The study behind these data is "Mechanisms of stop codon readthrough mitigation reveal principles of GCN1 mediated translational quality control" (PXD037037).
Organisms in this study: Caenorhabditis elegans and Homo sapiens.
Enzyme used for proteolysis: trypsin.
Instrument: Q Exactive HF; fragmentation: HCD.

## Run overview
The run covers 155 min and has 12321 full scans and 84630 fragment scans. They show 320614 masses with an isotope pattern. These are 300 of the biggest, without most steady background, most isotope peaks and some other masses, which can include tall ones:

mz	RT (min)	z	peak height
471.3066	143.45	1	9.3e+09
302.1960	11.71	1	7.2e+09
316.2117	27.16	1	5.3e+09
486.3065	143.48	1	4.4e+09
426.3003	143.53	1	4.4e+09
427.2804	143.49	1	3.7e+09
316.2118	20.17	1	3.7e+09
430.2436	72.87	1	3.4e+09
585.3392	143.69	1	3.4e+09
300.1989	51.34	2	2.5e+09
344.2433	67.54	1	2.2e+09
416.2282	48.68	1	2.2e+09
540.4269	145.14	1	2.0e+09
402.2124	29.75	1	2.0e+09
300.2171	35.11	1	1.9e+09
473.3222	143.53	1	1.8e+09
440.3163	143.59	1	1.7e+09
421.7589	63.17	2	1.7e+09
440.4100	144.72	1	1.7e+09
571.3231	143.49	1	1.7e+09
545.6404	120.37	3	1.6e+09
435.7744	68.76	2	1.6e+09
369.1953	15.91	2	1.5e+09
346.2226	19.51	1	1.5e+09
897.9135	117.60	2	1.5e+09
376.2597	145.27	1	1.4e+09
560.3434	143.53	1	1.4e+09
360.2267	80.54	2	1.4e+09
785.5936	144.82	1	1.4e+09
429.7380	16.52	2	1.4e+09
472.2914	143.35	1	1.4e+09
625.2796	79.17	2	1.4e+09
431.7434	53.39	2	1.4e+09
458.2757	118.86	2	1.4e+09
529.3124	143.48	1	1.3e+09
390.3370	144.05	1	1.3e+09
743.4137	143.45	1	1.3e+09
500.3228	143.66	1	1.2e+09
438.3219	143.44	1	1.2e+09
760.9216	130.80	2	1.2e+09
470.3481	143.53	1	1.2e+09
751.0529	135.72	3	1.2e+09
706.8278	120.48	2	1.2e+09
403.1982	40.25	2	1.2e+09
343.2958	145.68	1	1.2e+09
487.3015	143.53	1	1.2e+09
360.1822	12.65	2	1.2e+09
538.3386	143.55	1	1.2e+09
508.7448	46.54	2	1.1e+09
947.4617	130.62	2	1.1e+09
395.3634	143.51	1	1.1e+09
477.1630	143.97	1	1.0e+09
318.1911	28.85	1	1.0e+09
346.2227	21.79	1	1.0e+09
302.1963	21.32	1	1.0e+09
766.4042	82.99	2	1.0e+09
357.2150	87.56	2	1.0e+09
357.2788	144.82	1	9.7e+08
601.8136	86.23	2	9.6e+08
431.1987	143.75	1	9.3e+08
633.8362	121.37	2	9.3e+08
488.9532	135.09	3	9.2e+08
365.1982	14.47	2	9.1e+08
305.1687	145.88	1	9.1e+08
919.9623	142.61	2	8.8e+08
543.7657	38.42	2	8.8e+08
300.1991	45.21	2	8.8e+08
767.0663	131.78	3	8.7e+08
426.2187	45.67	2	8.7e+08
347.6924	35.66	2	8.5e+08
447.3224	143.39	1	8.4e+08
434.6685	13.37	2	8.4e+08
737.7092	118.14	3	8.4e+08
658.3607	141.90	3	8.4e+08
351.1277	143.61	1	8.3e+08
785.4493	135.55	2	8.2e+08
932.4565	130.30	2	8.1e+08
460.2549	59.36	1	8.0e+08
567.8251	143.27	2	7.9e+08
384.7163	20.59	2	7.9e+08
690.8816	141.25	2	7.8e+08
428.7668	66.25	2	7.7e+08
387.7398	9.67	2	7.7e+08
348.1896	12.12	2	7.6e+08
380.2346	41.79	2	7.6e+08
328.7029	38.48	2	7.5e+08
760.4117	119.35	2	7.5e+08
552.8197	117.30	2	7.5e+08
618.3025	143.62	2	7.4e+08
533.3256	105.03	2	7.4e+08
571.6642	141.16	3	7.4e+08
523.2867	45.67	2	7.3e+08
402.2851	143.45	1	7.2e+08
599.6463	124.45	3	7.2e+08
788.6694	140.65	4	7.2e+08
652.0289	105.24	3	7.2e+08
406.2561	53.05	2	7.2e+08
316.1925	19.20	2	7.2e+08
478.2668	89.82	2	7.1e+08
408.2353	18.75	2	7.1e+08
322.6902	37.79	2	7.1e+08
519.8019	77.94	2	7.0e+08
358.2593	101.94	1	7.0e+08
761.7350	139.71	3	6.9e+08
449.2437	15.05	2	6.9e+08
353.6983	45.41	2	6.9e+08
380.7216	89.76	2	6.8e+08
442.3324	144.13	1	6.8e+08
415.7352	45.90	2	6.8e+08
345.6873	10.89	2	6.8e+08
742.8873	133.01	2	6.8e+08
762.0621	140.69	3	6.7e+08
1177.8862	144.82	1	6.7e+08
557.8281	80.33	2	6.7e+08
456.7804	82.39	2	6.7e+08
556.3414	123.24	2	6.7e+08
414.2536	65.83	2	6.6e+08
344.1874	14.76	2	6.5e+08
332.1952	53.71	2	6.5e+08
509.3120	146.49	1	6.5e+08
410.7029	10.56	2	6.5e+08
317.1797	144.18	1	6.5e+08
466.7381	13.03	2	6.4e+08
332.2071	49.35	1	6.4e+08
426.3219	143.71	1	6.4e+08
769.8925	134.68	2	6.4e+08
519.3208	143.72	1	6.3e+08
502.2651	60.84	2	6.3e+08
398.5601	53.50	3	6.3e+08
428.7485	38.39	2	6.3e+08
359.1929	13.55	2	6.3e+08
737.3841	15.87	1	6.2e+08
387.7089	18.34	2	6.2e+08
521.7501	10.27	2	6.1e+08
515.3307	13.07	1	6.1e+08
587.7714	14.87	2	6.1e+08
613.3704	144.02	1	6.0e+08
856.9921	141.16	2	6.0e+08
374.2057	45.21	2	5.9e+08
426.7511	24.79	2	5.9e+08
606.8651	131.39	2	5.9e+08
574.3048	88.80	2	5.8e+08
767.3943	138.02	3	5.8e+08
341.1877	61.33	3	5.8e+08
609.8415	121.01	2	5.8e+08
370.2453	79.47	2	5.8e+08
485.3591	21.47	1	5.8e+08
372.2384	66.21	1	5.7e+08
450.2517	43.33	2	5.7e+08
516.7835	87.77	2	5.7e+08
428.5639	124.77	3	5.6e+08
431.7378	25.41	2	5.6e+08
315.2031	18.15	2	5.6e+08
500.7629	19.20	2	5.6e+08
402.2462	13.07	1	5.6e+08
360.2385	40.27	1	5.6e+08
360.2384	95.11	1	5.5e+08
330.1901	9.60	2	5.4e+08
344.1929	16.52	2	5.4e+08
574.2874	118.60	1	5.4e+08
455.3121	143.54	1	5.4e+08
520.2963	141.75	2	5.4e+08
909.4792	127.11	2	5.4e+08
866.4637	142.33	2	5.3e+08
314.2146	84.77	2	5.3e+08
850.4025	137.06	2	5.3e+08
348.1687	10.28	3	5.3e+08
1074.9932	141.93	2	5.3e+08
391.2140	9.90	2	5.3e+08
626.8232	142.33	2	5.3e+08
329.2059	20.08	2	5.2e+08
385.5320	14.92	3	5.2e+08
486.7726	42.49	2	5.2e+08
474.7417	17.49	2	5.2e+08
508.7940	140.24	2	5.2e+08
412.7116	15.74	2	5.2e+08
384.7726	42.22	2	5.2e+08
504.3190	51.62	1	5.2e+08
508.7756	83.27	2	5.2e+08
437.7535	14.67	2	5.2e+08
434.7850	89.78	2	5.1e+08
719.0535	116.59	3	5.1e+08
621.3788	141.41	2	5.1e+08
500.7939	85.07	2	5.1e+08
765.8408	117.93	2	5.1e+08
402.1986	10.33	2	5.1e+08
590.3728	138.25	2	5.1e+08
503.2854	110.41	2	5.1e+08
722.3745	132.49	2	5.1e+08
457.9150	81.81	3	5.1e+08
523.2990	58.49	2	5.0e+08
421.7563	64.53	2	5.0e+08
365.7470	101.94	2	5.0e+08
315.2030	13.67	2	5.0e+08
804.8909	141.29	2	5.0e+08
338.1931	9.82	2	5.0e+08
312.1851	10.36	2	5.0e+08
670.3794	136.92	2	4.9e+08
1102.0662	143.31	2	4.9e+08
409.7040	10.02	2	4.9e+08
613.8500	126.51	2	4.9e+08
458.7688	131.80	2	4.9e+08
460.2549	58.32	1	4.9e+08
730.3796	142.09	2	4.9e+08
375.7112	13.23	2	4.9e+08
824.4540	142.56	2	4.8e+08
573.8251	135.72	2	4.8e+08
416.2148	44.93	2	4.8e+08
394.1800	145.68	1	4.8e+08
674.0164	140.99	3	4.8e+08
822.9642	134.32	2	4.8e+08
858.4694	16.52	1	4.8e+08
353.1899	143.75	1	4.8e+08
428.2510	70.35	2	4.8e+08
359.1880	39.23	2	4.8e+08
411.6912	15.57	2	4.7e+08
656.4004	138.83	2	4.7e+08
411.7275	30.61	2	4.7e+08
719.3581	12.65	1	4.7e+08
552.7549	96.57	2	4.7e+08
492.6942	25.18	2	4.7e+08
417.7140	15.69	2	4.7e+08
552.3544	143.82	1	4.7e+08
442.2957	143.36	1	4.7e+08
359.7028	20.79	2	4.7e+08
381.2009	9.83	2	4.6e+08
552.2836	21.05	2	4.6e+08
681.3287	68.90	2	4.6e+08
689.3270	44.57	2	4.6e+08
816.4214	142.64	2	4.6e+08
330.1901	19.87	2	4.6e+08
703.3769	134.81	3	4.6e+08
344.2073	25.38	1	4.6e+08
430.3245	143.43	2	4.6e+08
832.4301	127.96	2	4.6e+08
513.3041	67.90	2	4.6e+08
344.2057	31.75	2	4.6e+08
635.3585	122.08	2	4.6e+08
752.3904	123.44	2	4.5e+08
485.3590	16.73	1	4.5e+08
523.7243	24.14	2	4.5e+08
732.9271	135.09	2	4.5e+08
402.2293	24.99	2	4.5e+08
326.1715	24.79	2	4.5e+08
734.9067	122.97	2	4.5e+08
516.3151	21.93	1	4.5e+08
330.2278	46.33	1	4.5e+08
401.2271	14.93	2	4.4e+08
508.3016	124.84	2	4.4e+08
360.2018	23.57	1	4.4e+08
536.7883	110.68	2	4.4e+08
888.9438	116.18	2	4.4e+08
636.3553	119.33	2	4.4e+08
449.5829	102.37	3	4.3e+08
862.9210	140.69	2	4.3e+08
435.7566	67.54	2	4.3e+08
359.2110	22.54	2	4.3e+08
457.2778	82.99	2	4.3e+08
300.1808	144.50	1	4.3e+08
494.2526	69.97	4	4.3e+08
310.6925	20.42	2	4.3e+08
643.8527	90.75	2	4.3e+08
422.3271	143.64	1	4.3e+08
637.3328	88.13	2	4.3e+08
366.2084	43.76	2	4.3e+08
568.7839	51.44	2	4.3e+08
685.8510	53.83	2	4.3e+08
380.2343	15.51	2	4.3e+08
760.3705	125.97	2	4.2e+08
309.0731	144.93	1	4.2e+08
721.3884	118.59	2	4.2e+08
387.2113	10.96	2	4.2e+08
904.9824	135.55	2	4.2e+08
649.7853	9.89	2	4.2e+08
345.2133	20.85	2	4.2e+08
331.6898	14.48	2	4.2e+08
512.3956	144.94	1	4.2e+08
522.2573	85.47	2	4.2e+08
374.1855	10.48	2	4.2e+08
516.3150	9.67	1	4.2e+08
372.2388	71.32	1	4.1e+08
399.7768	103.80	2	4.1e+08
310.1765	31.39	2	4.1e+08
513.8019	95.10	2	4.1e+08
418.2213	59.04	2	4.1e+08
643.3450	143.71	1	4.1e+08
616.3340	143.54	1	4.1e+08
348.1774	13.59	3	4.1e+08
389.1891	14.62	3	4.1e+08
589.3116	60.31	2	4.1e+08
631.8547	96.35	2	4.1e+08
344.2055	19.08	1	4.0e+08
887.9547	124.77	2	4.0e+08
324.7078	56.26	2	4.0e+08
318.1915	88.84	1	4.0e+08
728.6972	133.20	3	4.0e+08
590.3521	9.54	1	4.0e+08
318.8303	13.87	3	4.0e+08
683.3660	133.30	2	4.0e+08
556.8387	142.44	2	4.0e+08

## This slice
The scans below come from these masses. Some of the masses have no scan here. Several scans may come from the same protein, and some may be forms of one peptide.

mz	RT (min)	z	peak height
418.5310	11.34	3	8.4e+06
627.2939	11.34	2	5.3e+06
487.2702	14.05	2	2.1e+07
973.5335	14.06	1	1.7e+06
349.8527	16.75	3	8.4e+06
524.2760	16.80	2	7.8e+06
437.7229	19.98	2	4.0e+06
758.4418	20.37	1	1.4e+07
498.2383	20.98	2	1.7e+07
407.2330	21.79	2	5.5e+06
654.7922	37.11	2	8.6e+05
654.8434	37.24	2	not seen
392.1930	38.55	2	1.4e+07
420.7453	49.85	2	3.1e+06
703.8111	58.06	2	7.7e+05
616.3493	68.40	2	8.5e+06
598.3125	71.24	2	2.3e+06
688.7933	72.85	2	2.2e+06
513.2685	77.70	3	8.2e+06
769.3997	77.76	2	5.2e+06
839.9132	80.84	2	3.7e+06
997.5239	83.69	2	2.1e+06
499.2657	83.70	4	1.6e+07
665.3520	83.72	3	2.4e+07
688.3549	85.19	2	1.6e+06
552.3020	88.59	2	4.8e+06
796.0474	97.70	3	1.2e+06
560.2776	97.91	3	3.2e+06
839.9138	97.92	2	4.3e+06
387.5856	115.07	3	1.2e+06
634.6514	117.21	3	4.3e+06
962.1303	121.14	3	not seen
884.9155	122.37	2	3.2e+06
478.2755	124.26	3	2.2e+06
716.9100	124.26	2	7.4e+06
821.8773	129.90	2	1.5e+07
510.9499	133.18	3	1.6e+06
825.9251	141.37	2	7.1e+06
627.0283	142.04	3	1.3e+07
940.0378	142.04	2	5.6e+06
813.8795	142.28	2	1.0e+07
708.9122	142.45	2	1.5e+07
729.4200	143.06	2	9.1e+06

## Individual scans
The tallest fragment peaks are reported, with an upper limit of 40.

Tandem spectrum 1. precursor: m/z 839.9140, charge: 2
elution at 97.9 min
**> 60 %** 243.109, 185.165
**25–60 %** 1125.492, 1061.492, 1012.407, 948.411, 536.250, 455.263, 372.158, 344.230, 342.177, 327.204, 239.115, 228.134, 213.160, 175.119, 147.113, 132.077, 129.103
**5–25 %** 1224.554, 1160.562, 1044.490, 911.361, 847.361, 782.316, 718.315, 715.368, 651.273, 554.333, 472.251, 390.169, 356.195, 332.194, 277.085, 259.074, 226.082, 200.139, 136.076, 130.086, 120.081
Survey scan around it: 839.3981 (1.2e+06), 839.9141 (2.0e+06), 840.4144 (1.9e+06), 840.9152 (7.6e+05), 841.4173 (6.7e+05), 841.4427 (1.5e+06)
Likeliest peptide: VINQVLTEMDGM(+15.99)NAK
Est. probability: 99%
Could also be: none
Peak annotations: {"int(NQ)": 243.109, "a2": 185.165, "y10": 1125.492, "int(NQV)": 342.177, "y10-64": 1061.492, "b4": 455.263, "b2": 213.160, "y9": 1012.407, "y9-64": 948.411, "y1": 147.113, "int(IN)": 228.134, "y5": 536.250, "b3": 327.204, "y1-18": 129.103, "y11": 1224.554, "y7": 782.316, "y5-64": 472.251, "y8": 911.361, "y1-17": 130.086, "int(INQ)": 356.195, "y2-18": 200.139, "y11-64": 1160.562, "y7-64": 718.315, "y6": 651.273, "b5": 554.333, "y3": 332.194, "y8-64": 847.361}

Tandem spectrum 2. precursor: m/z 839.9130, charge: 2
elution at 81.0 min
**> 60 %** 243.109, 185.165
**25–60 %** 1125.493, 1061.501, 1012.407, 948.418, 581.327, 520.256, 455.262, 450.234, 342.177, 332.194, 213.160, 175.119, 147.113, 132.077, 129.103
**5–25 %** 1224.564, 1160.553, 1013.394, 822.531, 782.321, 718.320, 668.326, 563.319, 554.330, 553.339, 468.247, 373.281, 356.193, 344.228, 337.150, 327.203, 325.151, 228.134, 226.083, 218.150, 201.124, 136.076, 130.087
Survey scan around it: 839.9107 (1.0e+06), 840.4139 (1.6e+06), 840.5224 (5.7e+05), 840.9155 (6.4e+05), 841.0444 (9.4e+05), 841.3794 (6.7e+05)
The same precursor as scan 1, but 17 min earlier. A modification may sit on another residue here, which would move the fragments between the two sites. Recurring here: that scan's b4, b5, y1, y3, y7, y9, y10 and y11.
Likeliest peptide: VINQVLTEM(+15.99)DGMNAK
Est. probability: 98%
Could also be: none
Peak annotations: {"int(NQ)": 243.109, "a2": 185.165, "b2": 213.160, "int(NQV)": 342.177, "y10": 1125.493, "y5": 520.256, "b4": 455.262, "y10-64": 1061.501, "y9": 1012.407, "y1": 147.113, "y1-18": 129.103, "y3": 332.194, "int(IN)": 228.134, "b3": 327.203, "y2": 218.150, "b5": 554.330, "y1-17": 130.087, "int(INQ)": 356.193, "y2-17": 201.124, "y11": 1224.564, "y7": 782.321, "y7-64": 718.320}

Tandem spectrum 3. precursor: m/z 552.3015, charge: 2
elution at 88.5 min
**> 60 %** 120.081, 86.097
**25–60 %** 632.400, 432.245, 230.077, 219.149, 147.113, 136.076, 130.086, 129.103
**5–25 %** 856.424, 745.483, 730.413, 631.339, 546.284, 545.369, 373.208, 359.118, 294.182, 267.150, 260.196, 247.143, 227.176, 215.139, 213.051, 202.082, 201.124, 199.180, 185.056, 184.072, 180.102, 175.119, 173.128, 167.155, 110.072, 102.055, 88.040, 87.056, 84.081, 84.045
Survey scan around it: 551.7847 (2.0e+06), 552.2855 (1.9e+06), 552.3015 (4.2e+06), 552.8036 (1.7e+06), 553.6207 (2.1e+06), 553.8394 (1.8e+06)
Likeliest peptide: NDELSTAILK
Est. probability: 99%
Could also be: none
Peak annotations: {"immonium L/I": 86.097, "y1": 147.113, "y1-18": 129.103, "b2": 230.077, "y6": 632.400, "y1-17": 130.086, "immonium D": 88.040, "y2": 260.196, "immonium K-17": 84.081, "immonium E": 102.055, "b3": 359.118, "a2": 202.082, "a1": 87.056, "immonium E-18": 84.045, "y7": 745.483, "int(LSTA)": 373.208, "y5": 545.369, "b2-17": 213.051}

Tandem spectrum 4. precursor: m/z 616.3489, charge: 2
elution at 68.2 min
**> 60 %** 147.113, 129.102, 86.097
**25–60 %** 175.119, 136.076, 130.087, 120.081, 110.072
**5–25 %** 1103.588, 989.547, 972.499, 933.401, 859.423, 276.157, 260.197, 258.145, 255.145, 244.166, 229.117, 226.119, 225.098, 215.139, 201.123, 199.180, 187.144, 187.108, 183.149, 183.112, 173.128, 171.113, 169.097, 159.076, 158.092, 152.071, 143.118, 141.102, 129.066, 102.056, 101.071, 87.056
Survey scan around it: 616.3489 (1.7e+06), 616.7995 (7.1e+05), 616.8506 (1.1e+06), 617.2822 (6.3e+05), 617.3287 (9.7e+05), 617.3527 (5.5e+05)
Likeliest peptide: KNDELSTAILK
Est. probability: 99%
Could also be: none
Peak annotations: {"immonium L/I": 86.097, "y1-18": 129.102, "y1": 147.113, "y1-17": 130.087, "y2": 260.197, "immonium E": 102.056, "b8": 859.423, "y10": 1103.588, "immonium N": 87.056, "b9": 972.499, "b2-17": 226.119, "y9": 989.547}

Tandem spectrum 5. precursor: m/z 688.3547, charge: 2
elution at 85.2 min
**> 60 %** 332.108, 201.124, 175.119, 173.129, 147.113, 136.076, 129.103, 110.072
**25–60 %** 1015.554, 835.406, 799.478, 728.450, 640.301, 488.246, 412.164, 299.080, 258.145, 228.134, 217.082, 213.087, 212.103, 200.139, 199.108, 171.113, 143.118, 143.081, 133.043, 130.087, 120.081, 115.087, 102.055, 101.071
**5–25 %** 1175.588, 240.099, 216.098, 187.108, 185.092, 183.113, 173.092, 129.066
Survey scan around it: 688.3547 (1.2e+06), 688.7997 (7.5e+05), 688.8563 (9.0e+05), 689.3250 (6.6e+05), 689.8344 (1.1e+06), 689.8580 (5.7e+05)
Likeliest peptide: SLC(+57.02)SEAAIQQIR
Est. probability: 45%
Could also be: SLC(+57.02)SEAALQQIR [45%]
Peak annotations, taking the likeliest candidate: {"b2": 201.124, "a2": 173.129, "y1": 175.119, "immonium C(cam)": 133.043, "y7": 799.478, "immonium Q": 101.071, "immonium E": 102.055, "y9": 1015.554, "b2-18": 183.113, "y10": 1175.588}

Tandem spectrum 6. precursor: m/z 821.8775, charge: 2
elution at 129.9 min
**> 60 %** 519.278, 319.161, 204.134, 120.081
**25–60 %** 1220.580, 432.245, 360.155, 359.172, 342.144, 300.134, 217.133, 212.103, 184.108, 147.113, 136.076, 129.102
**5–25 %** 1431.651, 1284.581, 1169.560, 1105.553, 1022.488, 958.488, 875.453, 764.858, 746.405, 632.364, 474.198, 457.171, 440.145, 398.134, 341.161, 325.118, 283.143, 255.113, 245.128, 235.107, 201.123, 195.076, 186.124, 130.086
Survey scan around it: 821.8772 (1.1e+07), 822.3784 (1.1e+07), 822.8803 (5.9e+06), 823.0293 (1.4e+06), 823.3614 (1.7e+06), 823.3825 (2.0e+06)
Likeliest peptide: NPFDFM(+15.99)ENISIDGK
Est. probability: 99%
Could also be: none
Peak annotations: {"y2": 204.134, "immonium F": 120.081, "y5": 519.278, "y3": 319.161, "b3-17": 342.144, "int(PFD)": 360.155, "y1-18": 129.102, "a2": 184.108, "b2": 212.103, "y4": 432.245, "b3": 359.172, "int(PF-28)": 217.133, "y1": 147.113, "y11-64": 1220.580, "b3-18": 341.161, "y11": 1284.581, "b2-17": 195.076, "y8": 875.453, "b4": 474.198, "y6": 632.364, "y9-64": 958.488, "y10-64": 1105.553, "y7": 746.405, "y10": 1169.560, "y2-18": 186.124, "y9": 1022.488, "b4-17": 457.171, "y13(2+)": 764.858, "int(PF)": 245.128, "y12": 1431.651, "int(IS)": 201.123, "y1-17": 130.086}

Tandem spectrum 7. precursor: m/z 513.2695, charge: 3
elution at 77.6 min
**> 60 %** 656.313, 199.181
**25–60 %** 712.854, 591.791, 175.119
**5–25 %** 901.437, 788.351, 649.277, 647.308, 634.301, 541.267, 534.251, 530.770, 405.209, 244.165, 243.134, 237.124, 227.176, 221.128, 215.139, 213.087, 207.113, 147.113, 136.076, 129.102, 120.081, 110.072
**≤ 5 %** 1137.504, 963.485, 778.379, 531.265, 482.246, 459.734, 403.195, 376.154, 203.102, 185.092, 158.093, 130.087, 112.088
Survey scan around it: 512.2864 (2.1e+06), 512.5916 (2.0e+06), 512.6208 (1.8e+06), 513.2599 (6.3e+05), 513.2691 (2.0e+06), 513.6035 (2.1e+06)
Likeliest peptide: LIETYIRDETER
Est. probability: 99%
Could also be: none
Peak annotations: {"y10(2+)": 656.313, "a2": 199.181, "y11(2+)": 712.854, "y1": 175.119, "y9(2+)": 591.791, "y10-18(2+)": 647.308, "immonium Y": 136.076, "int(IE-28)": 215.139, "b2": 227.176, "y4": 534.251, "y5": 649.277, "y6-17": 788.351, "int(IE)": 243.134, "y8(2+)": 541.267, "y3": 405.209, "y7-17": 901.437, "y1-17": 158.093, "immonium R-17": 112.088, "y7(2+)": 459.734, "y6(2+)": 403.195}

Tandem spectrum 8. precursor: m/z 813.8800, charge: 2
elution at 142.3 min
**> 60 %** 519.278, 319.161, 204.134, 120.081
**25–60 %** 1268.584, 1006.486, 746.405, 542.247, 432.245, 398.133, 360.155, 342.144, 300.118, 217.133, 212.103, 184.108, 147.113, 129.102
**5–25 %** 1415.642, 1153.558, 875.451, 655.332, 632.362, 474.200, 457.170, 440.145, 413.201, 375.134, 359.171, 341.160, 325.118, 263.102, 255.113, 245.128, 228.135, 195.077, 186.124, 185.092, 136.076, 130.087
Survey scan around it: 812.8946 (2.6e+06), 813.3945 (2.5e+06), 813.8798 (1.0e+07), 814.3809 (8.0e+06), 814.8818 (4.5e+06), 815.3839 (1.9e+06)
Relative to scan 6, this peptide measures about 16.00 Da lighter. Recurring here: that scan's y1, y2, y3, y4, y5, y6, y7 and y8. Moved by the same mass: scan 6's y9 to 1006.486, y10 to 1153.558, y11 to 1268.584, y12 to 1415.642.
Likeliest peptide: NPFDFMENISIDGK
Est. probability: 99%
Could also be: none
Peak annotations: {"immonium F": 120.081, "y2": 204.134, "y3": 319.161, "y5": 519.278, "b3-17": 342.144, "int(PFD)": 360.155, "int(PF-28)": 217.133, "y1-18": 129.102, "a2": 184.108, "y4": 432.245, "b2": 212.103, "y9": 1006.486, "y11": 1268.584, "y1": 147.113, "y7": 746.405, "b2-17": 195.077, "y8": 875.451, "b3": 359.171, "b3-18": 341.160, "y10": 1153.558, "b4-17": 457.170, "b4": 474.200, "int(FD)": 263.102, "y1-17": 130.087, "int(MEN)": 375.134, "y2-18": 186.124, "y6": 632.362, "int(NI)": 228.135, "int(PF)": 245.128, "y12": 1415.642}

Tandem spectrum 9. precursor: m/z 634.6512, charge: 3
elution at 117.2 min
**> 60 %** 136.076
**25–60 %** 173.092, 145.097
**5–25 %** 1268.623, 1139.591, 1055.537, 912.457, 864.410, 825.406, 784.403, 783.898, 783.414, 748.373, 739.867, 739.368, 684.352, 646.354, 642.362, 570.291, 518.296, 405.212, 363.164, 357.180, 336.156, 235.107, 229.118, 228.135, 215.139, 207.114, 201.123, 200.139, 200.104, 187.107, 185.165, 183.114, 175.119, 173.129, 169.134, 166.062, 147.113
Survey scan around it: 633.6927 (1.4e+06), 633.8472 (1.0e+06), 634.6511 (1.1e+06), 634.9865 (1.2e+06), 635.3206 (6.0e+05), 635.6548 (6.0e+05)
Likeliest peptide: TAYAQVENLEHQLTER
Est. probability: 99%
Could also be: none
Peak annotations: {"immonium Y": 136.076, "a2": 145.097, "b2": 173.092, "y1": 175.119, "y6": 783.414, "int(VE-28)": 201.123, "y7": 912.457, "int(AQ)": 200.104, "int(AY-28)": 207.114, "y5": 646.354, "y10": 1268.623, "y13(2+) iso1": 784.403, "y11(2+)": 684.352, "int(AY)": 235.107, "y12-17(2+)": 739.867, "y9": 1139.591, "y13(2+)": 783.898, "y3": 405.212, "int(YAQ)": 363.164, "int(QV-28)": 200.139, "b3": 336.156, "y4": 518.296, "int(QVE)": 357.180, "int(LT)": 215.139, "int(VE)": 229.118, "y12-18(2+)": 739.368, "int(QV)": 228.135, "b15(2+)": 864.410, "y9(2+)": 570.291, "y12(2+)": 748.373}

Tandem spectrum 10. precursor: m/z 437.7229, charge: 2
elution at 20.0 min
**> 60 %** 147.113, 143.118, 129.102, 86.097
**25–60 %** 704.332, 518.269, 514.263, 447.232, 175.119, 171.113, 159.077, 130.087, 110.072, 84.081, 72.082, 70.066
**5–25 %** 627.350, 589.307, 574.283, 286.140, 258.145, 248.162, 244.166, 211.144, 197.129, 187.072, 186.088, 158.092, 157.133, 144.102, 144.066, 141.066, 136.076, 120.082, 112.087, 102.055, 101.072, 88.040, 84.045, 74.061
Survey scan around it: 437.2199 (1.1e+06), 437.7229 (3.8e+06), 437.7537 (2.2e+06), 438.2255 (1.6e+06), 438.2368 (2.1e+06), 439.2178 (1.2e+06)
Likeliest peptide: GLDAASANR
Est. probability: 99%
Could also be: none
Peak annotations: {"a2": 143.118, "immonium L/I": 86.097, "y1": 175.119, "b2": 171.113, "int(AS)": 159.077, "y5": 518.269, "y7": 704.332, "y4": 447.232, "int(DA)": 187.072, "y6": 589.307, "b3": 286.140, "int(AS-18)": 141.066, "y1-17": 158.092, "int(AN)": 186.088, "immonium D": 88.040, "immonium R-17": 112.087, "a3": 258.145}

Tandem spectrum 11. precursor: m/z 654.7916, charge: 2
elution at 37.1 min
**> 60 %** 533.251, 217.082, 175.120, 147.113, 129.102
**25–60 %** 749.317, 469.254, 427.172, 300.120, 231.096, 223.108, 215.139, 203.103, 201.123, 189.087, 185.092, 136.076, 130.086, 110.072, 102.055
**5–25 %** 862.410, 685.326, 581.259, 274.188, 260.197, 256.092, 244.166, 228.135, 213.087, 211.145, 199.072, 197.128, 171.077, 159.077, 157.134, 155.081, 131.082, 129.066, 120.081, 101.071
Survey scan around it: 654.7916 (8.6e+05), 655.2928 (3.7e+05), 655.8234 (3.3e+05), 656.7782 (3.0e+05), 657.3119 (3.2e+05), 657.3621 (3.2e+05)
Likeliest peptide: SETELTDPNM(+15.99)R
Est. probability: 99%
Could also be: none
Peak annotations: {"y4": 533.251, "y1": 175.120, "b2": 217.082, "a2": 189.087, "y4-64": 469.254, "immonium E": 102.055, "y6": 749.317, "b3-18": 300.120, "y7": 862.410, "b2-18": 199.072, "y6-64": 685.326}

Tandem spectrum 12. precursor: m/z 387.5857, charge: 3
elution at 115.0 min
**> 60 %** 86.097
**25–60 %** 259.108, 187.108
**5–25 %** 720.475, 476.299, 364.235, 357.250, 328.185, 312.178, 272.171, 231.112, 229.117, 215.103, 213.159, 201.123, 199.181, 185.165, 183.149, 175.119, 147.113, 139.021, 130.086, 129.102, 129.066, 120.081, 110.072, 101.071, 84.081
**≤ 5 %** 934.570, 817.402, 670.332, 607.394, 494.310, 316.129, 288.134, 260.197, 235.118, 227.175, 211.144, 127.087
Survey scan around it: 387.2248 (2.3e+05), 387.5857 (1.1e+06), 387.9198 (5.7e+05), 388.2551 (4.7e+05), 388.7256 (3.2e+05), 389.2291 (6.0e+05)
Likeliest peptide: IIDVLLHPIK
Est. probability: 99%
Could also be: none
Peak annotations: {"immonium L/I": 86.097, "int(DV-28)": 187.108, "a2": 199.181, "y1-17": 130.086, "y3": 357.250, "immonium H": 110.072, "y1": 147.113, "int(ID-28)": 201.123, "y1-18": 129.102, "int(VL-28)": 185.165, "int(PI-28)": 183.149, "immonium K-17": 84.081, "int(DV)": 215.103, "int(LLH)": 364.235, "int(ID)": 229.117, "y6": 720.475, "y4-18": 476.299, "int(VL)": 213.159, "int(IDV)": 328.185, "y5": 607.394, "y4": 494.310, "int(HP)": 235.118, "y8": 934.570, "b2": 227.175, "int(PI)": 211.144, "y2": 260.197}

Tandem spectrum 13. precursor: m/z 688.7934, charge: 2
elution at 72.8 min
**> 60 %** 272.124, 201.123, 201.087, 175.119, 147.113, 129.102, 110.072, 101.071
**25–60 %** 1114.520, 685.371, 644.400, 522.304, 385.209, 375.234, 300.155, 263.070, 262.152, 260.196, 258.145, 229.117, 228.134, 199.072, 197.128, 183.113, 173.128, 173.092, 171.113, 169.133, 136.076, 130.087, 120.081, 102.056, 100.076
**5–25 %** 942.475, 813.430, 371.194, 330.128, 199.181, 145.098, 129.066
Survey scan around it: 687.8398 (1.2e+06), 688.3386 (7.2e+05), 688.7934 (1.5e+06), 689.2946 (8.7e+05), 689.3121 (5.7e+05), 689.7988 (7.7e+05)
Likeliest peptide: M(+15.99)N(+0.98)GDEQYFISR
Est. probability: 99%
Could also be: none
Peak annotations: {"immonium Q": 101.071, "y1": 175.119, "immonium Y": 136.076, "y2": 262.152, "y4": 522.304, "immonium E": 102.056, "y5": 685.371, "y9": 1114.520, "immonium F": 120.081, "y3": 375.234, "b2-64": 199.072, "b2": 263.070, "y7": 942.475, "y6": 813.430}

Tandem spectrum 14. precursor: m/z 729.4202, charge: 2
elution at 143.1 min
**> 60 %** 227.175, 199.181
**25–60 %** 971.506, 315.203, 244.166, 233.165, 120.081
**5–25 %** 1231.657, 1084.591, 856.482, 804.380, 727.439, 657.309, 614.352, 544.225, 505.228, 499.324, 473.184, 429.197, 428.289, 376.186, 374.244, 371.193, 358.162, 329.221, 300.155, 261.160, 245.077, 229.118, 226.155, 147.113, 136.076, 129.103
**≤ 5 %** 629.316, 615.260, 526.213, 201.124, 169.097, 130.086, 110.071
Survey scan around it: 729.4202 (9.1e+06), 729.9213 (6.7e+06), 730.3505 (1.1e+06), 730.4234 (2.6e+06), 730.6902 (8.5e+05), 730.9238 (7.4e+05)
Likeliest peptide: ILFIDEIDAIAPK
Est. probability: 75%
Could also be: IIFIDELDAIAPK [20%]
Peak annotations, taking the likeliest candidate: {"b2": 227.175, "a2": 199.181, "immonium F": 120.081, "int(LF-28)": 233.165, "y2": 244.166, "y3": 315.203, "y9": 971.506, "b3": 374.244, "int(LF)": 261.160, "y11": 1231.657, "y10": 1084.591, "int(IDE)": 358.162, "y5": 499.324, "y1": 147.113, "y6": 614.352, "y8": 856.482, "int(IDA)": 300.155, "int(FID)": 376.186, "y7": 727.439, "int(FIDE)": 505.228, "int(DE)": 245.077, "y1-18": 129.103, "y4": 428.289, "int(EIDA)": 429.197, "y2-18": 226.155, "int(DEID)": 473.184, "int(DAIA)": 371.193, "int(ID)": 229.118, "y1-17": 130.086, "int(ID-28)": 201.124, "int(AP)": 169.097}

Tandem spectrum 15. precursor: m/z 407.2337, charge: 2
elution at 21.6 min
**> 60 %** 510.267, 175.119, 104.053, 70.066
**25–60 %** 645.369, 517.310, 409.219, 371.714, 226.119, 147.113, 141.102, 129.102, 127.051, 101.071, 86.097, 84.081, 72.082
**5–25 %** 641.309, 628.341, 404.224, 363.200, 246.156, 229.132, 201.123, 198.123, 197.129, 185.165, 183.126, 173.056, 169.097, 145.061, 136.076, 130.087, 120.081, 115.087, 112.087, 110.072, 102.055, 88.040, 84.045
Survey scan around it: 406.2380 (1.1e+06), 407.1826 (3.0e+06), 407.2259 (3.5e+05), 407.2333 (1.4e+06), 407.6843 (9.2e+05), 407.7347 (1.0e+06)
Likeliest peptide: APQLQTR
Est. probability: 85%
Could also be: none
Peak annotations: {"immonium P": 70.066, "y1": 175.119, "y6(2+)": 371.714, "immonium L/I": 86.097, "y5": 645.369, "y4": 517.310, "a2": 141.102, "immonium Q": 101.071, "immonium Q-17": 84.045, "y6-17(2+)": 363.200, "y3": 404.224, "b2": 169.097, "immonium R-17": 112.087, "y5-17": 628.341}

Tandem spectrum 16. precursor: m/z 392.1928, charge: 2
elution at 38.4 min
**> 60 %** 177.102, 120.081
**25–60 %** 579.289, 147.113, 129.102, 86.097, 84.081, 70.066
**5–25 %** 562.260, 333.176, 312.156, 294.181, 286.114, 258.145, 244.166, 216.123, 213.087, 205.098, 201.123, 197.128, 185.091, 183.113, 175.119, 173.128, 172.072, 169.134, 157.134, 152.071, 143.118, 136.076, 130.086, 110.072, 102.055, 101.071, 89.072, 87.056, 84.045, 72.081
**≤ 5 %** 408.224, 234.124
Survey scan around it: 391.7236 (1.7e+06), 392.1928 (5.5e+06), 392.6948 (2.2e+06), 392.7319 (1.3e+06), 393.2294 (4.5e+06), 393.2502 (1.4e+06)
Likeliest peptide: GFGNNFK
Est. probability: 75%
Could also be: none
Peak annotations: {"a2": 177.102, "immonium F": 120.081, "y1-18": 129.102, "y1": 147.113, "immonium K-17": 84.081, "y5": 579.289, "y1-17": 130.086, "immonium N": 87.056, "int(GNN)": 286.114, "y2": 294.181, "b2": 205.098, "int(GN)": 172.072, "y5-17": 562.260, "a3": 234.124, "y3": 408.224}

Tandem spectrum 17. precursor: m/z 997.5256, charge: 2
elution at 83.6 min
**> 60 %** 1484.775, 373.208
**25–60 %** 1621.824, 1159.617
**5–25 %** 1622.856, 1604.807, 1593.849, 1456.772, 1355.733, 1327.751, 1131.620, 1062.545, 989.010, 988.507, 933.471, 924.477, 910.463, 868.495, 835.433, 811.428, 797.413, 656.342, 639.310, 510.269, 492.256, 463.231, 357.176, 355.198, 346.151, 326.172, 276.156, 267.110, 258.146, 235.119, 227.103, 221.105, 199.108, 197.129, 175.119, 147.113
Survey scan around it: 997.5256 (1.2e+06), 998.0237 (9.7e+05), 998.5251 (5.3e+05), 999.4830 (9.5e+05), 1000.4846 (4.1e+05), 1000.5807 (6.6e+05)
Likeliest peptide: RELQELVQYPVEHPEK
Est. probability: 99%
Could also be: none
Peak annotations: {"y3": 373.208, "b12": 1484.775, "b13": 1621.824, "b9": 1159.617, "int(PE)": 227.103, "y4": 510.269, "y4-18": 492.256, "y7": 835.433, "y1": 147.113, "b13(2+)": 811.428, "parent-17(2+)": 989.010, "a13": 1593.849, "a9": 1131.620, "parent-18(2+)": 988.507, "b15(2+)": 924.477, "b11": 1355.733, "y2": 276.156, "b7": 868.495, "int(PVE)": 326.172, "int(HP)": 235.119, "b5": 656.342, "int(PE-28)": 199.108, "int(PVEH)": 463.231, "y2-18": 258.146, "int(PV)": 197.129, "y5": 639.310, "int(EH)": 267.110, "y3-18": 355.198, "b13-17": 1604.807, "y15-18(2+)": 910.463}

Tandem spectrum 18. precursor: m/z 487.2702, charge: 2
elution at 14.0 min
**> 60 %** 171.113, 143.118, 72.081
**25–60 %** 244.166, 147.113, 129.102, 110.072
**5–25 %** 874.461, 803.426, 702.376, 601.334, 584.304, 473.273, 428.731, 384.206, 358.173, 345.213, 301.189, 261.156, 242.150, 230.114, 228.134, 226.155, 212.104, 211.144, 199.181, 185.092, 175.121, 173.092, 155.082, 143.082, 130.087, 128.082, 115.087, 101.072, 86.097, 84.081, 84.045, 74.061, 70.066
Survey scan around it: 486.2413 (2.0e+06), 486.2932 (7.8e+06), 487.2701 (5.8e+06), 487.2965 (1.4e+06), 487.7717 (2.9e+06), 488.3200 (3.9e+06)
Likeliest peptide: VATTQQTPK
Est. probability: 99%
Could also be: none
Peak annotations: {"immonium V": 72.081, "a2": 143.118, "b2": 171.113, "y2": 244.166, "y1-18": 129.102, "y1": 147.113, "y7": 803.426, "y1-17": 130.087, "y6": 702.376, "immonium K-17": 84.081, "immonium Q-17": 84.045, "y8": 874.461, "immonium Q": 101.072, "immonium T": 74.061, "y3": 345.213, "immonium P": 70.066, "int(TQ)": 230.114, "y5": 601.334, "int(AT)": 173.092, "y8-18(2+)": 428.731, "y4": 473.273, "y2-18": 226.155, "int(TQQ)": 358.173, "y5-17": 584.304, "y4-18(2+)": 228.134, "int(TQ-18)": 212.104, "int(AT-18)": 155.082}

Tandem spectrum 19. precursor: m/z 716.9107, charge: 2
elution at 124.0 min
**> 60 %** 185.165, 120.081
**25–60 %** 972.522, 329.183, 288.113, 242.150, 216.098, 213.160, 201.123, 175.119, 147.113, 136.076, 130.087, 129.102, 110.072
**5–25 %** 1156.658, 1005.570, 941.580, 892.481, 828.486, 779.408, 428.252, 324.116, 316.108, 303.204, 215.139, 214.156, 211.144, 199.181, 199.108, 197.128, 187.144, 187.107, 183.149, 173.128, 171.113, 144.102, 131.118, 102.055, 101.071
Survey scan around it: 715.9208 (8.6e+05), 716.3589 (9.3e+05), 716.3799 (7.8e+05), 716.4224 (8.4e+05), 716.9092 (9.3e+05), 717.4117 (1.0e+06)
Likeliest peptide: IVSQLLTLM(+15.99)DGVK
Est. probability: 99%
Could also be: none
Peak annotations: {"a2": 185.165, "y1-18": 129.102, "y1": 147.113, "b2": 213.160, "y1-17": 130.087, "int(SQL)": 329.183, "immonium Q": 101.071, "y7": 779.408, "y8": 892.481, "y8-64": 828.486, "y3": 303.204, "y11-64": 1156.658, "y9": 1005.570, "b4": 428.252}

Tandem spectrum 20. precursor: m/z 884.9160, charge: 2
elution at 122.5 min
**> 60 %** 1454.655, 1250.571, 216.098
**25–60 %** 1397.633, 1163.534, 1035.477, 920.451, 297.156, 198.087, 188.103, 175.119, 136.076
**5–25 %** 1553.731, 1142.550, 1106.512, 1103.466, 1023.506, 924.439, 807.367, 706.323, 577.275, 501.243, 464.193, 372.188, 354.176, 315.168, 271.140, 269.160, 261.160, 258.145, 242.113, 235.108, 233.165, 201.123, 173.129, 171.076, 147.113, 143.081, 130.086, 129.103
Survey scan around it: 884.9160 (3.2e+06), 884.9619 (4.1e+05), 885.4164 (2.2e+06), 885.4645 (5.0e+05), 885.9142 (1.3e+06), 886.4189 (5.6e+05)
Likeliest peptide: NTVGFSGADLTEIC(+57.02)Q(+0.98)R
Est. probability: 99%
Could also be: none
Peak annotations: {"y13": 1454.655, "y11": 1250.571, "b2": 216.098, "y10": 1163.534, "b2-18": 198.087, "y7": 920.451, "b3-18": 297.156, "y8": 1035.477, "y1": 175.119, "y12": 1397.633, "a2": 188.103, "y3": 464.193, "y6": 807.367, "y4": 577.275, "b4": 372.188, "y14": 1553.731, "y9": 1106.512, "b3": 315.168, "y5": 706.323, "int(TV-28)": 173.129, "int(TV)": 201.123, "b4-18": 354.176, "int(FS)": 235.108, "int(TVG)": 258.145, "b5-18": 501.243}

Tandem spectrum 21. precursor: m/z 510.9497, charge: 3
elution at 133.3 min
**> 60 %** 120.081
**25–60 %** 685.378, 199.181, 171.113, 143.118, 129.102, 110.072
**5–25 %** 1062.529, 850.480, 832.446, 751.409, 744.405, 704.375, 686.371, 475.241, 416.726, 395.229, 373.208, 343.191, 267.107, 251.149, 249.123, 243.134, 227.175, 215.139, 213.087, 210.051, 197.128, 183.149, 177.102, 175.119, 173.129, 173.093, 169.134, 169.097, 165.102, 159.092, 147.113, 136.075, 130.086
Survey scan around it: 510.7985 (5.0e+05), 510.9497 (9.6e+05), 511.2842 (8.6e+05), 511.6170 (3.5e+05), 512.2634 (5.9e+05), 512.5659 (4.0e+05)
Likeliest peptide: LLLETEFPIHYR
Est. probability: 99%
Could also be: none
Peak annotations: {"immonium F": 120.081, "a2": 199.181, "y5": 685.378, "immonium H": 110.072, "y1": 175.119, "b2": 227.175, "immonium Y": 136.075, "int(LE-28)": 215.139, "y6": 832.446, "y8": 1062.529, "int(LE)": 243.134, "int(IH)": 251.149, "y5(2+)": 343.191, "y3": 475.241, "y6(2+)": 416.726}

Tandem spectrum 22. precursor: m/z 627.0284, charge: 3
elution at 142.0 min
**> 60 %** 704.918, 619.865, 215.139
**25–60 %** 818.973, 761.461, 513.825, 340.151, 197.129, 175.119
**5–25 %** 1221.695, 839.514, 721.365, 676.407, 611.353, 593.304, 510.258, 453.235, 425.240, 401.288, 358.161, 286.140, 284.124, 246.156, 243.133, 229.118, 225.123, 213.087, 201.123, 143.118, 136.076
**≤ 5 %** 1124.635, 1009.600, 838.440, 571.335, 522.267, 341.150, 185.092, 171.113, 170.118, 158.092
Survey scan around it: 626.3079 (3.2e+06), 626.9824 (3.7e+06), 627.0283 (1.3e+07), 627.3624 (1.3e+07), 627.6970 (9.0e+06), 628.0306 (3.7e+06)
Likeliest peptide: EIDIGIPDAVGRLEILR
Est. probability: 99%
Could also be: none
Peak annotations: {"y13(2+)": 704.918, "y11(2+)": 619.865, "a2": 215.139, "y9(2+)": 513.825, "y15(2+)": 818.973, "y14(2+)": 761.461, "y1": 175.119, "b3-18": 340.151, "b2-18": 225.123, "int(ID-28)": 201.123, "int(DIG)": 286.140, "y11-17(2+)": 611.353, "y12(2+)": 676.407, "b3": 358.161, "int(PD)": 213.087, "y11-17": 1221.695, "int(ID)": 229.118, "int(PDA)": 284.124, "b5-18": 510.258, "int(IG-28)": 143.118, "y3": 401.288, "b2": 243.133, "y7-17": 839.514, "b4-18": 453.235, "y10-17": 1124.635, "int(IG)": 171.113, "int(PD-28)": 185.092, "y10(2+)": 571.335, "y1-17": 158.092}

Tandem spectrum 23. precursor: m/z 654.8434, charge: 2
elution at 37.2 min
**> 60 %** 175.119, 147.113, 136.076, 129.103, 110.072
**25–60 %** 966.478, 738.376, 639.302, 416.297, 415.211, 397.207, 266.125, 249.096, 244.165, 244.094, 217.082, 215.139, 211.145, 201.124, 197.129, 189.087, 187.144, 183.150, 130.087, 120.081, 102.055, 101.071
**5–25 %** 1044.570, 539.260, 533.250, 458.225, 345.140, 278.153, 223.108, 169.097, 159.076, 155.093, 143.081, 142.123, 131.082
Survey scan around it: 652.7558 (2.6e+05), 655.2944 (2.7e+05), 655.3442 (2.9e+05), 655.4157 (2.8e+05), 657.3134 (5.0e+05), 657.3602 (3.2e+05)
Likeliest peptide: LTQDIVSHHMK
Est. probability: 99%
Could also be: none
Peak annotations: {"immonium H": 110.072, "y1-18": 129.103, "y1": 147.113, "y3": 415.211, "y6": 738.376, "immonium Q": 101.071, "y1-17": 130.087, "a2": 187.144, "y5": 639.302, "b2": 215.139, "b2-18": 197.129, "y8": 966.478, "int(TQD)": 345.140, "y2": 278.153, "b4": 458.225, "y9-17(2+)": 539.260}

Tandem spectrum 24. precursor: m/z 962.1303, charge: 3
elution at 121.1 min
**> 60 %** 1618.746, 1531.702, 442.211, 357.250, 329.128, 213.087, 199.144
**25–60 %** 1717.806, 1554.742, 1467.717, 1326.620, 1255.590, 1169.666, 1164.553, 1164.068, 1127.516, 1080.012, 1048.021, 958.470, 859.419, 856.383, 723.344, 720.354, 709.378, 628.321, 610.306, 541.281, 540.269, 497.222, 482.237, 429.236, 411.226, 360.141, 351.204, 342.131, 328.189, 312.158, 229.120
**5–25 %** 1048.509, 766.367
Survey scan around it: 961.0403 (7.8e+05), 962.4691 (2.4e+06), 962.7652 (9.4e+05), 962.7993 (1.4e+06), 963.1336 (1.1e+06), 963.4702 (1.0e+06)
Likeliest peptide: VVETEPAPAC(+57.02)IVSPDTM(+15.99)IHYEGDPIK
Est. probability: 90%
Could also be: none
Peak annotations: {"y3": 357.250, "int(PAC(+57.02)I)": 442.211, "b2": 199.144, "y14": 1618.746, "int(PAC(+57.02))": 329.128, "y13": 1531.702, "int(PAC(+57.02)IV)": 541.281, "y14-64": 1554.742, "int(ETE-18)": 342.131, "y13-64": 1467.717, "y19(2+)": 1080.012, "b4-18": 411.226, "y15": 1717.806, "int(PAPAC(+57.02)I)": 610.306, "b3": 328.189, "b4": 429.236, "y19-64(2+)": 1048.021, "int(PAPAC(+57.02))": 497.222, "y8": 958.470, "b5-18": 540.269, "int(ETE)": 360.141, "y15(2+)": 859.419, "y21(2+)": 1164.068, "y13(2+)": 766.367}

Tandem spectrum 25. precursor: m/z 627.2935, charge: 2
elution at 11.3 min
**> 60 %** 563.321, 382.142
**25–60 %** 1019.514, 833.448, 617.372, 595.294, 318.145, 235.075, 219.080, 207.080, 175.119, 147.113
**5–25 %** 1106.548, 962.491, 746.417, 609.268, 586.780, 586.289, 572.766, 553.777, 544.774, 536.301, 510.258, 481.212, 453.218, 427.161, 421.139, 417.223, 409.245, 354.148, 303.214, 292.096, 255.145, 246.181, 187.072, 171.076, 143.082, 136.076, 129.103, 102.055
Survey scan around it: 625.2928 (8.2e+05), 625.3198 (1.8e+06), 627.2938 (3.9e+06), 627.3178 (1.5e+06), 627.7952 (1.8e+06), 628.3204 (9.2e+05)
Likeliest peptide: M(+15.99)SGESESNLRK
Est. probability: 99%
Could also be: none
Peak annotations: {"y7": 833.448, "b2": 235.075, "y9": 1019.514, "a2": 207.080, "y5": 617.372, "parent-64(2+)": 595.294, "y1": 147.113, "y1-18": 129.103, "y6": 746.417, "y10": 1106.548, "immonium E": 102.055, "y8": 962.491, "b2-64": 171.076, "y10-18(2+)": 544.774, "y10(2+)": 553.777, "y9(2+)": 510.258, "b4": 421.139, "y2": 303.214, "b3": 292.096}

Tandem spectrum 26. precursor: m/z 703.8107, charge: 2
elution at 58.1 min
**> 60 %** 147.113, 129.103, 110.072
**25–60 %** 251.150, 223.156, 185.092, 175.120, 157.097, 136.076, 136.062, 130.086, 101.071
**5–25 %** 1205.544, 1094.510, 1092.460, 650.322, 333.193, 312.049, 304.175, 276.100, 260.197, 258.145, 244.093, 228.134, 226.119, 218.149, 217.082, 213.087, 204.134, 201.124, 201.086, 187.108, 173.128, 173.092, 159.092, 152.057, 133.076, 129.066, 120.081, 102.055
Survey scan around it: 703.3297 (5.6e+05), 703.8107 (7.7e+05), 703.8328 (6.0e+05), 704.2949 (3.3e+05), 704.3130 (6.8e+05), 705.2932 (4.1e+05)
Likeliest peptide: HLAM(+15.99)EMSEEWK
Est. probability: 60%
Could also be: HLAMEM(+15.99)SEEWK [25%]
Peak annotations, taking the likeliest candidate: {"immonium H": 110.072, "y1": 147.113, "y1-18": 129.103, "a2": 223.156, "b2": 251.150, "y1-17": 130.086, "immonium W": 159.092, "y2": 333.193, "immonium E": 102.055, "y9-64": 1092.460, "b3-18": 304.175, "y10-64": 1205.544}

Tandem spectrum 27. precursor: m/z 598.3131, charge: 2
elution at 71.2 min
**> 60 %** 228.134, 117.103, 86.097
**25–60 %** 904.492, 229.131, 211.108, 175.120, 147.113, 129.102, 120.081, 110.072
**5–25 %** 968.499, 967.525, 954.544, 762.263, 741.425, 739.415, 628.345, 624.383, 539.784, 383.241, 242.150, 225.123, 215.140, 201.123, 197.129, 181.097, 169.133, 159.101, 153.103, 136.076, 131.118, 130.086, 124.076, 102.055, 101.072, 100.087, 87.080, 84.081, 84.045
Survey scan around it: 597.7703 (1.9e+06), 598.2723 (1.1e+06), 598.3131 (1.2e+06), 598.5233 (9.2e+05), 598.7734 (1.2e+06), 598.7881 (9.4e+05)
Likeliest peptide: VQYLLEQM(+15.99)R
Est. probability: 90%
Could also be: none
Peak annotations: {"immonium L/I": 86.097, "b2": 228.134, "y1": 175.120, "y7-64": 904.492, "b2-17": 211.108, "immonium Y": 136.076, "immonium E": 102.055, "immonium E-18": 84.045, "y7": 968.499, "immonium Q": 101.072, "y5-64": 628.345, "y6-64": 741.425}

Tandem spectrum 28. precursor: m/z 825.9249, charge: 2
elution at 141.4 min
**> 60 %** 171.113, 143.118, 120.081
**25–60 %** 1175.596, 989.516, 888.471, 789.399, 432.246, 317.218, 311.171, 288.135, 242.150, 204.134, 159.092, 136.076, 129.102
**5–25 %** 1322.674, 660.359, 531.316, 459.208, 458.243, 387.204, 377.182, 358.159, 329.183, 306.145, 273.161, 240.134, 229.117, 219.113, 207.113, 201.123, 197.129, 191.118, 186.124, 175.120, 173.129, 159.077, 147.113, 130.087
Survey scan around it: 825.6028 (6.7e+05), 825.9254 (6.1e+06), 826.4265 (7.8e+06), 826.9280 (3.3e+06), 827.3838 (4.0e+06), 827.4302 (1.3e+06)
Likeliest peptide: AVASFWTVEEVDLGK
Est. probability: 99%
Could also be: none
Peak annotations: {"b2": 171.113, "a2": 143.118, "immonium F": 120.081, "y9": 989.516, "y4": 432.246, "immonium W": 159.092, "y10": 1175.596, "b3": 242.150, "y2": 204.134, "y7": 789.399, "int(WT)": 288.135, "y3": 317.218, "y1-18": 129.102, "b4-18": 311.171, "y8": 888.471, "y1": 147.113, "y6": 660.359, "y5": 531.316, "int(AS)": 159.077, "int(TV)": 201.123, "b4": 329.183, "y1-17": 130.087, "int(ASF)": 306.145, "int(TV-28)": 173.129, "int(WTV)": 387.204, "int(VE)": 229.117, "y2-18": 186.124, "y11": 1322.674, "int(VEE)": 358.159, "int(TVEE)": 459.208, "b5-18": 458.243}

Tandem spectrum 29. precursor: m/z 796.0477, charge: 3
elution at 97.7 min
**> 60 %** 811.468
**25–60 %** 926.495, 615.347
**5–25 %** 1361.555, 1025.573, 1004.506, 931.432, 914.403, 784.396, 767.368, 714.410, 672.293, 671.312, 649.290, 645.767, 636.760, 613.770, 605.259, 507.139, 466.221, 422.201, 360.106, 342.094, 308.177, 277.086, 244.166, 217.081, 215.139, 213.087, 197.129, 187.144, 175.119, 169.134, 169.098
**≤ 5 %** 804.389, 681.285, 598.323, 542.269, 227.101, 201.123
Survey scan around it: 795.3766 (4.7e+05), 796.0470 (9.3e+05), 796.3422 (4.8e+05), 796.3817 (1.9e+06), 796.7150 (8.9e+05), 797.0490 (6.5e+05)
Likeliest peptide: QARGEELM(+15.99)EDDAVDPVPEITR
Est. probability: 99%
Could also be: none
Peak annotations: {"y7": 811.468, "y5": 615.347, "y8": 926.495, "b7": 784.396, "b6": 671.312, "int(PV-28)": 169.134, "b11(2+)": 645.767, "y5(2+)": 308.177, "b8": 931.432, "y1": 175.119, "b11-18(2+)": 636.760, "b7-17": 767.368, "int(PV)": 197.129, "int(IT)": 215.139, "b8(2+)": 466.221, "int(IT-28)": 187.144, "int(EDD-18)": 342.094, "int(M(+15.99)EDD)": 507.139, "int(M(+15.99)E)": 277.086, "y6": 714.410, "int(EDD)": 360.106, "b12": 1361.555, "int(DP)": 213.087, "b8-17": 914.403, "b5": 542.269, "y5-17": 598.323, "b12(2+)": 681.285, "int(PE)": 227.101}

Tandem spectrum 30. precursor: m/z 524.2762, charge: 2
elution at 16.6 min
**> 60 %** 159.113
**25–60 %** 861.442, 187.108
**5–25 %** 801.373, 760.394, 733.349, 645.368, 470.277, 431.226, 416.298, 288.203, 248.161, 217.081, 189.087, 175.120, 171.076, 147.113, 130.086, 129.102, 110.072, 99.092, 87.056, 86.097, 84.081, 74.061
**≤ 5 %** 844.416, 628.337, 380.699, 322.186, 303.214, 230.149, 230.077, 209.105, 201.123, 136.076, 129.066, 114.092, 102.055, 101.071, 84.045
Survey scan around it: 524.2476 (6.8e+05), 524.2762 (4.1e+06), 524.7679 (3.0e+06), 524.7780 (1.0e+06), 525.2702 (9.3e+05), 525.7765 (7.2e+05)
Likeliest peptide: SVTDNDIRK
Est. probability: 99%
Could also be: none
Peak annotations: {"a2": 159.113, "y7": 861.442, "b2": 187.108, "y3": 416.298, "y1-18": 129.102, "y1": 147.113, "y7(2+)": 431.226, "immonium K-17": 84.081, "immonium T": 74.061, "y6": 760.394, "y5": 645.368, "y1-17": 130.086, "immonium L/I": 86.097, "int(TD)": 217.081, "int(TD-28)": 189.087, "immonium N": 87.056, "y6(2+)": 380.699, "int(VT)": 201.123, "int(DN)": 230.077, "y2": 303.214, "y5-17": 628.337, "y7-17": 844.416}

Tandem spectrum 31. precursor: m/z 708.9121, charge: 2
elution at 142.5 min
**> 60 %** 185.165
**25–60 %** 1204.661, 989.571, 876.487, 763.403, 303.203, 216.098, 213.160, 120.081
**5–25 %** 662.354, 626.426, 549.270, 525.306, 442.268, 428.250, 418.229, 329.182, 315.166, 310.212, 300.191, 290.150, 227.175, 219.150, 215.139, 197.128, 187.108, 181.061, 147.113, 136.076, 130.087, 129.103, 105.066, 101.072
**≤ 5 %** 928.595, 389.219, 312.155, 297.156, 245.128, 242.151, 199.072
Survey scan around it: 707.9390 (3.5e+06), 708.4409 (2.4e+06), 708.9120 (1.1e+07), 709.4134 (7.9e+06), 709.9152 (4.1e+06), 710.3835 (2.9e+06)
Relative to scan 19, this peptide measures about 16.00 Da lighter. Recurring here: that scan's b2, b4, y1 and y3. Moved by the same mass: that scan's y7 to 763.403, y8 to 876.487, y9 to 989.571.
Likeliest peptide: IVSQLLTLMDGVK
Est. probability: 99%
Could also be: none
Peak annotations: {"a2": 185.165, "b2": 213.160, "int(SQ)": 216.098, "y8": 876.487, "y7": 763.403, "y11": 1204.661, "y3": 303.203, "y9": 989.571, "int(SQL)": 329.182, "y5": 549.270, "y1": 147.113, "y6": 662.354, "y4": 418.229, "b4": 428.250, "y1-18": 129.103, "int(LT)": 215.139, "immonium Q": 101.072, "int(SQLL)": 442.268, "y1-17": 130.087, "int(VSQ)": 315.166, "int(VS)": 187.108, "b3": 300.191, "int(LL)": 227.175, "int(LT-18)": 197.128, "int(VSQ-18)": 297.156, "int(QL)": 242.151}

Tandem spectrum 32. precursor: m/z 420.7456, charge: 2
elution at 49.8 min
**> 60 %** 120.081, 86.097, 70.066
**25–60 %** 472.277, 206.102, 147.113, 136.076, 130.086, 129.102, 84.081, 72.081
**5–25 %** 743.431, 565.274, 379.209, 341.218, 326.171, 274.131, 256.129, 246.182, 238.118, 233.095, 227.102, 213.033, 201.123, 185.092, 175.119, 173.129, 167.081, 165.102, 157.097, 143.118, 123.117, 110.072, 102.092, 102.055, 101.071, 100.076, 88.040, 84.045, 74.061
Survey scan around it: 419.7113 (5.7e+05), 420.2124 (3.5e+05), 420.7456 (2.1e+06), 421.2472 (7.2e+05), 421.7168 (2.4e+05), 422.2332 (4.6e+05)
Likeliest peptide: PSAIPEVK
Est. probability: 99%
Could also be: none
Peak annotations: {"immonium P": 70.066, "immonium L/I": 86.097, "y1-18": 129.102, "y1": 147.113, "y4": 472.277, "immonium V": 72.081, "immonium K-17": 84.081, "y1-17": 130.086, "y2": 246.182, "int(PE)": 227.102, "b3": 256.129, "a2": 157.097, "immonium E-18": 84.045, "immonium E": 102.055, "int(PEV)": 326.171, "b2": 185.092, "b3-18": 238.118, "y7": 743.431, "b2-18": 167.081}

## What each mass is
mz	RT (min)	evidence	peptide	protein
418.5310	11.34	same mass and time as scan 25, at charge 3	M(+15.99)SGESESNLRK	cdc-48.1 (or a close relative)
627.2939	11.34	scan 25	M(+15.99)SGESESNLRK	cdc-48.1 (or a close relative)
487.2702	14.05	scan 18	VATTQQTPK	rpn-1
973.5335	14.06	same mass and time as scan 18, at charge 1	VATTQQTPK	rpn-1
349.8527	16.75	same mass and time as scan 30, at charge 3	SVTDNDIRK	cdc-48.1 (or a close relative)
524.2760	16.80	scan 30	SVTDNDIRK	cdc-48.1 (or a close relative)
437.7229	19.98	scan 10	GLDAASANR	PDZ domain-containing protein (G5EDL9)
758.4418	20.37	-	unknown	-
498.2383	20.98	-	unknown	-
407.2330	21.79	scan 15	APQLQTR	eif-3.H
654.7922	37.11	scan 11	SETELTDPNM(+15.99)R	rpn-1
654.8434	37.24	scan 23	LTQDIVSHHMK	rpn-1
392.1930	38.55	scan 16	GFGNNFK (uncertain)	cdc-48.1 (or a close relative), if the peptide is right
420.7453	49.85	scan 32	PSAIPEVK	rpn-1
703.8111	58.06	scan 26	HLAM(+15.99)EMSEEWK (site uncertain)	rpn-1
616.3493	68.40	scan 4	KNDELSTAILK	cdc-48.1
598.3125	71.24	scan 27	VQYLLEQM(+15.99)R	rpn-5
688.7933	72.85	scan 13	M(+15.99)N(+0.98)GDEQYFISR	rnr-2
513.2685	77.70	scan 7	LIETYIRDETER	rnr-2
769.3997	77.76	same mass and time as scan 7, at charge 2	LIETYIRDETER	rnr-2
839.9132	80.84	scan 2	VINQVLTEM(+15.99)DGMNAK	cdc-48.1 (or a close relative)
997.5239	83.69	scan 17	RELQELVQYPVEHPEK	cdc-48.1 (or a close relative)
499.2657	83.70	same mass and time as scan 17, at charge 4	RELQELVQYPVEHPEK	cdc-48.1 (or a close relative)
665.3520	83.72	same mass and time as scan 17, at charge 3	RELQELVQYPVEHPEK	cdc-48.1 (or a close relative)
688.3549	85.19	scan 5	SLC(+57.02)SEAAIQQIR (I or L uncertain)	cdc-48.1 (or a close relative)
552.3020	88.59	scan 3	NDELSTAILK	cdc-48.1
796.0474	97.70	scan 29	QARGEELM(+15.99)EDDAVDPVPEITR	cdc-48.1
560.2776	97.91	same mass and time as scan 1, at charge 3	VINQVLTEMDGM(+15.99)NAK	cdc-48.1 (or a close relative)
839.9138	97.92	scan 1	VINQVLTEMDGM(+15.99)NAK	cdc-48.1 (or a close relative)
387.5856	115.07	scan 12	IIDVLLHPIK	C56A3.4
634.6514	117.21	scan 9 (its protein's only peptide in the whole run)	TAYAQVENLEHQLTER	brap-2 (rests on one peptide)
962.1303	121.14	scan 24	VVETEPAPAC(+57.02)IVSPDTM(+15.99)IHYEGDPIK	cdc-48.1
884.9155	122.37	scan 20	NTVGFSGADLTEIC(+57.02)Q(+0.98)R	cdc-48.1 (or a close relative)
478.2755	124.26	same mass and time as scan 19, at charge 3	IVSQLLTLM(+15.99)DGVK	cdc-48.1
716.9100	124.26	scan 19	IVSQLLTLM(+15.99)DGVK	cdc-48.1
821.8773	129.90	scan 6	NPFDFM(+15.99)ENISIDGK	rnr-2
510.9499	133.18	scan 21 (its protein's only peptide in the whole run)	LLLETEFPIHYR	C08F1.10 (rests on one peptide)
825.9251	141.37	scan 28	AVASFWTVEEVDLGK	rnr-2
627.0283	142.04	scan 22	EIDIGIPDAVGRLEILR	cdc-48.1 (or a close relative)
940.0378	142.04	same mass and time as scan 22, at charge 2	EIDIGIPDAVGRLEILR	cdc-48.1 (or a close relative)
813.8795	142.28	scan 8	NPFDFMENISIDGK	rnr-2
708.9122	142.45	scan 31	IVSQLLTLMDGVK	cdc-48.1
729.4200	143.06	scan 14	ILFIDEIDAIAPK (I or L uncertain)	cdc-48.1 (or a close relative)

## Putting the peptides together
- Scans 1, 2, 3, 4, 5, 14, 17, 19, 20, 22, 24, 25, 29, 30 and 31: 13 peptides of Transitional endoplasmic reticulum ATPase homolog 1 (cdc-48.1, P54811). These scans cover residues 14-24, 171-196, 284-294, 306-318, 330-342, 372-388, 419-430, 493-508, 607-621, 685-700, 724-744 and 757-765 of its 809 residues. 8 of the peptides could also come from a close relative. Scan 16 may belong here too.
- Scans 6, 7, 8, 13 and 28: 4 peptides of Ribonucleoside-diphosphate reductase small chain (rnr-2, P42170). These scans cover residues 89-103, 111-121, 171-182 and 337-350 of its 381 residues.
- Scans 11, 18, 23, 26 and 32: 5 peptides of 26S proteasome non-ATPase regulatory subunit 2 (rpn-1, Q9GZH5). These scans cover residues 2-10, 149-159, 174-184, 506-513 and 544-554 of its 981 residues.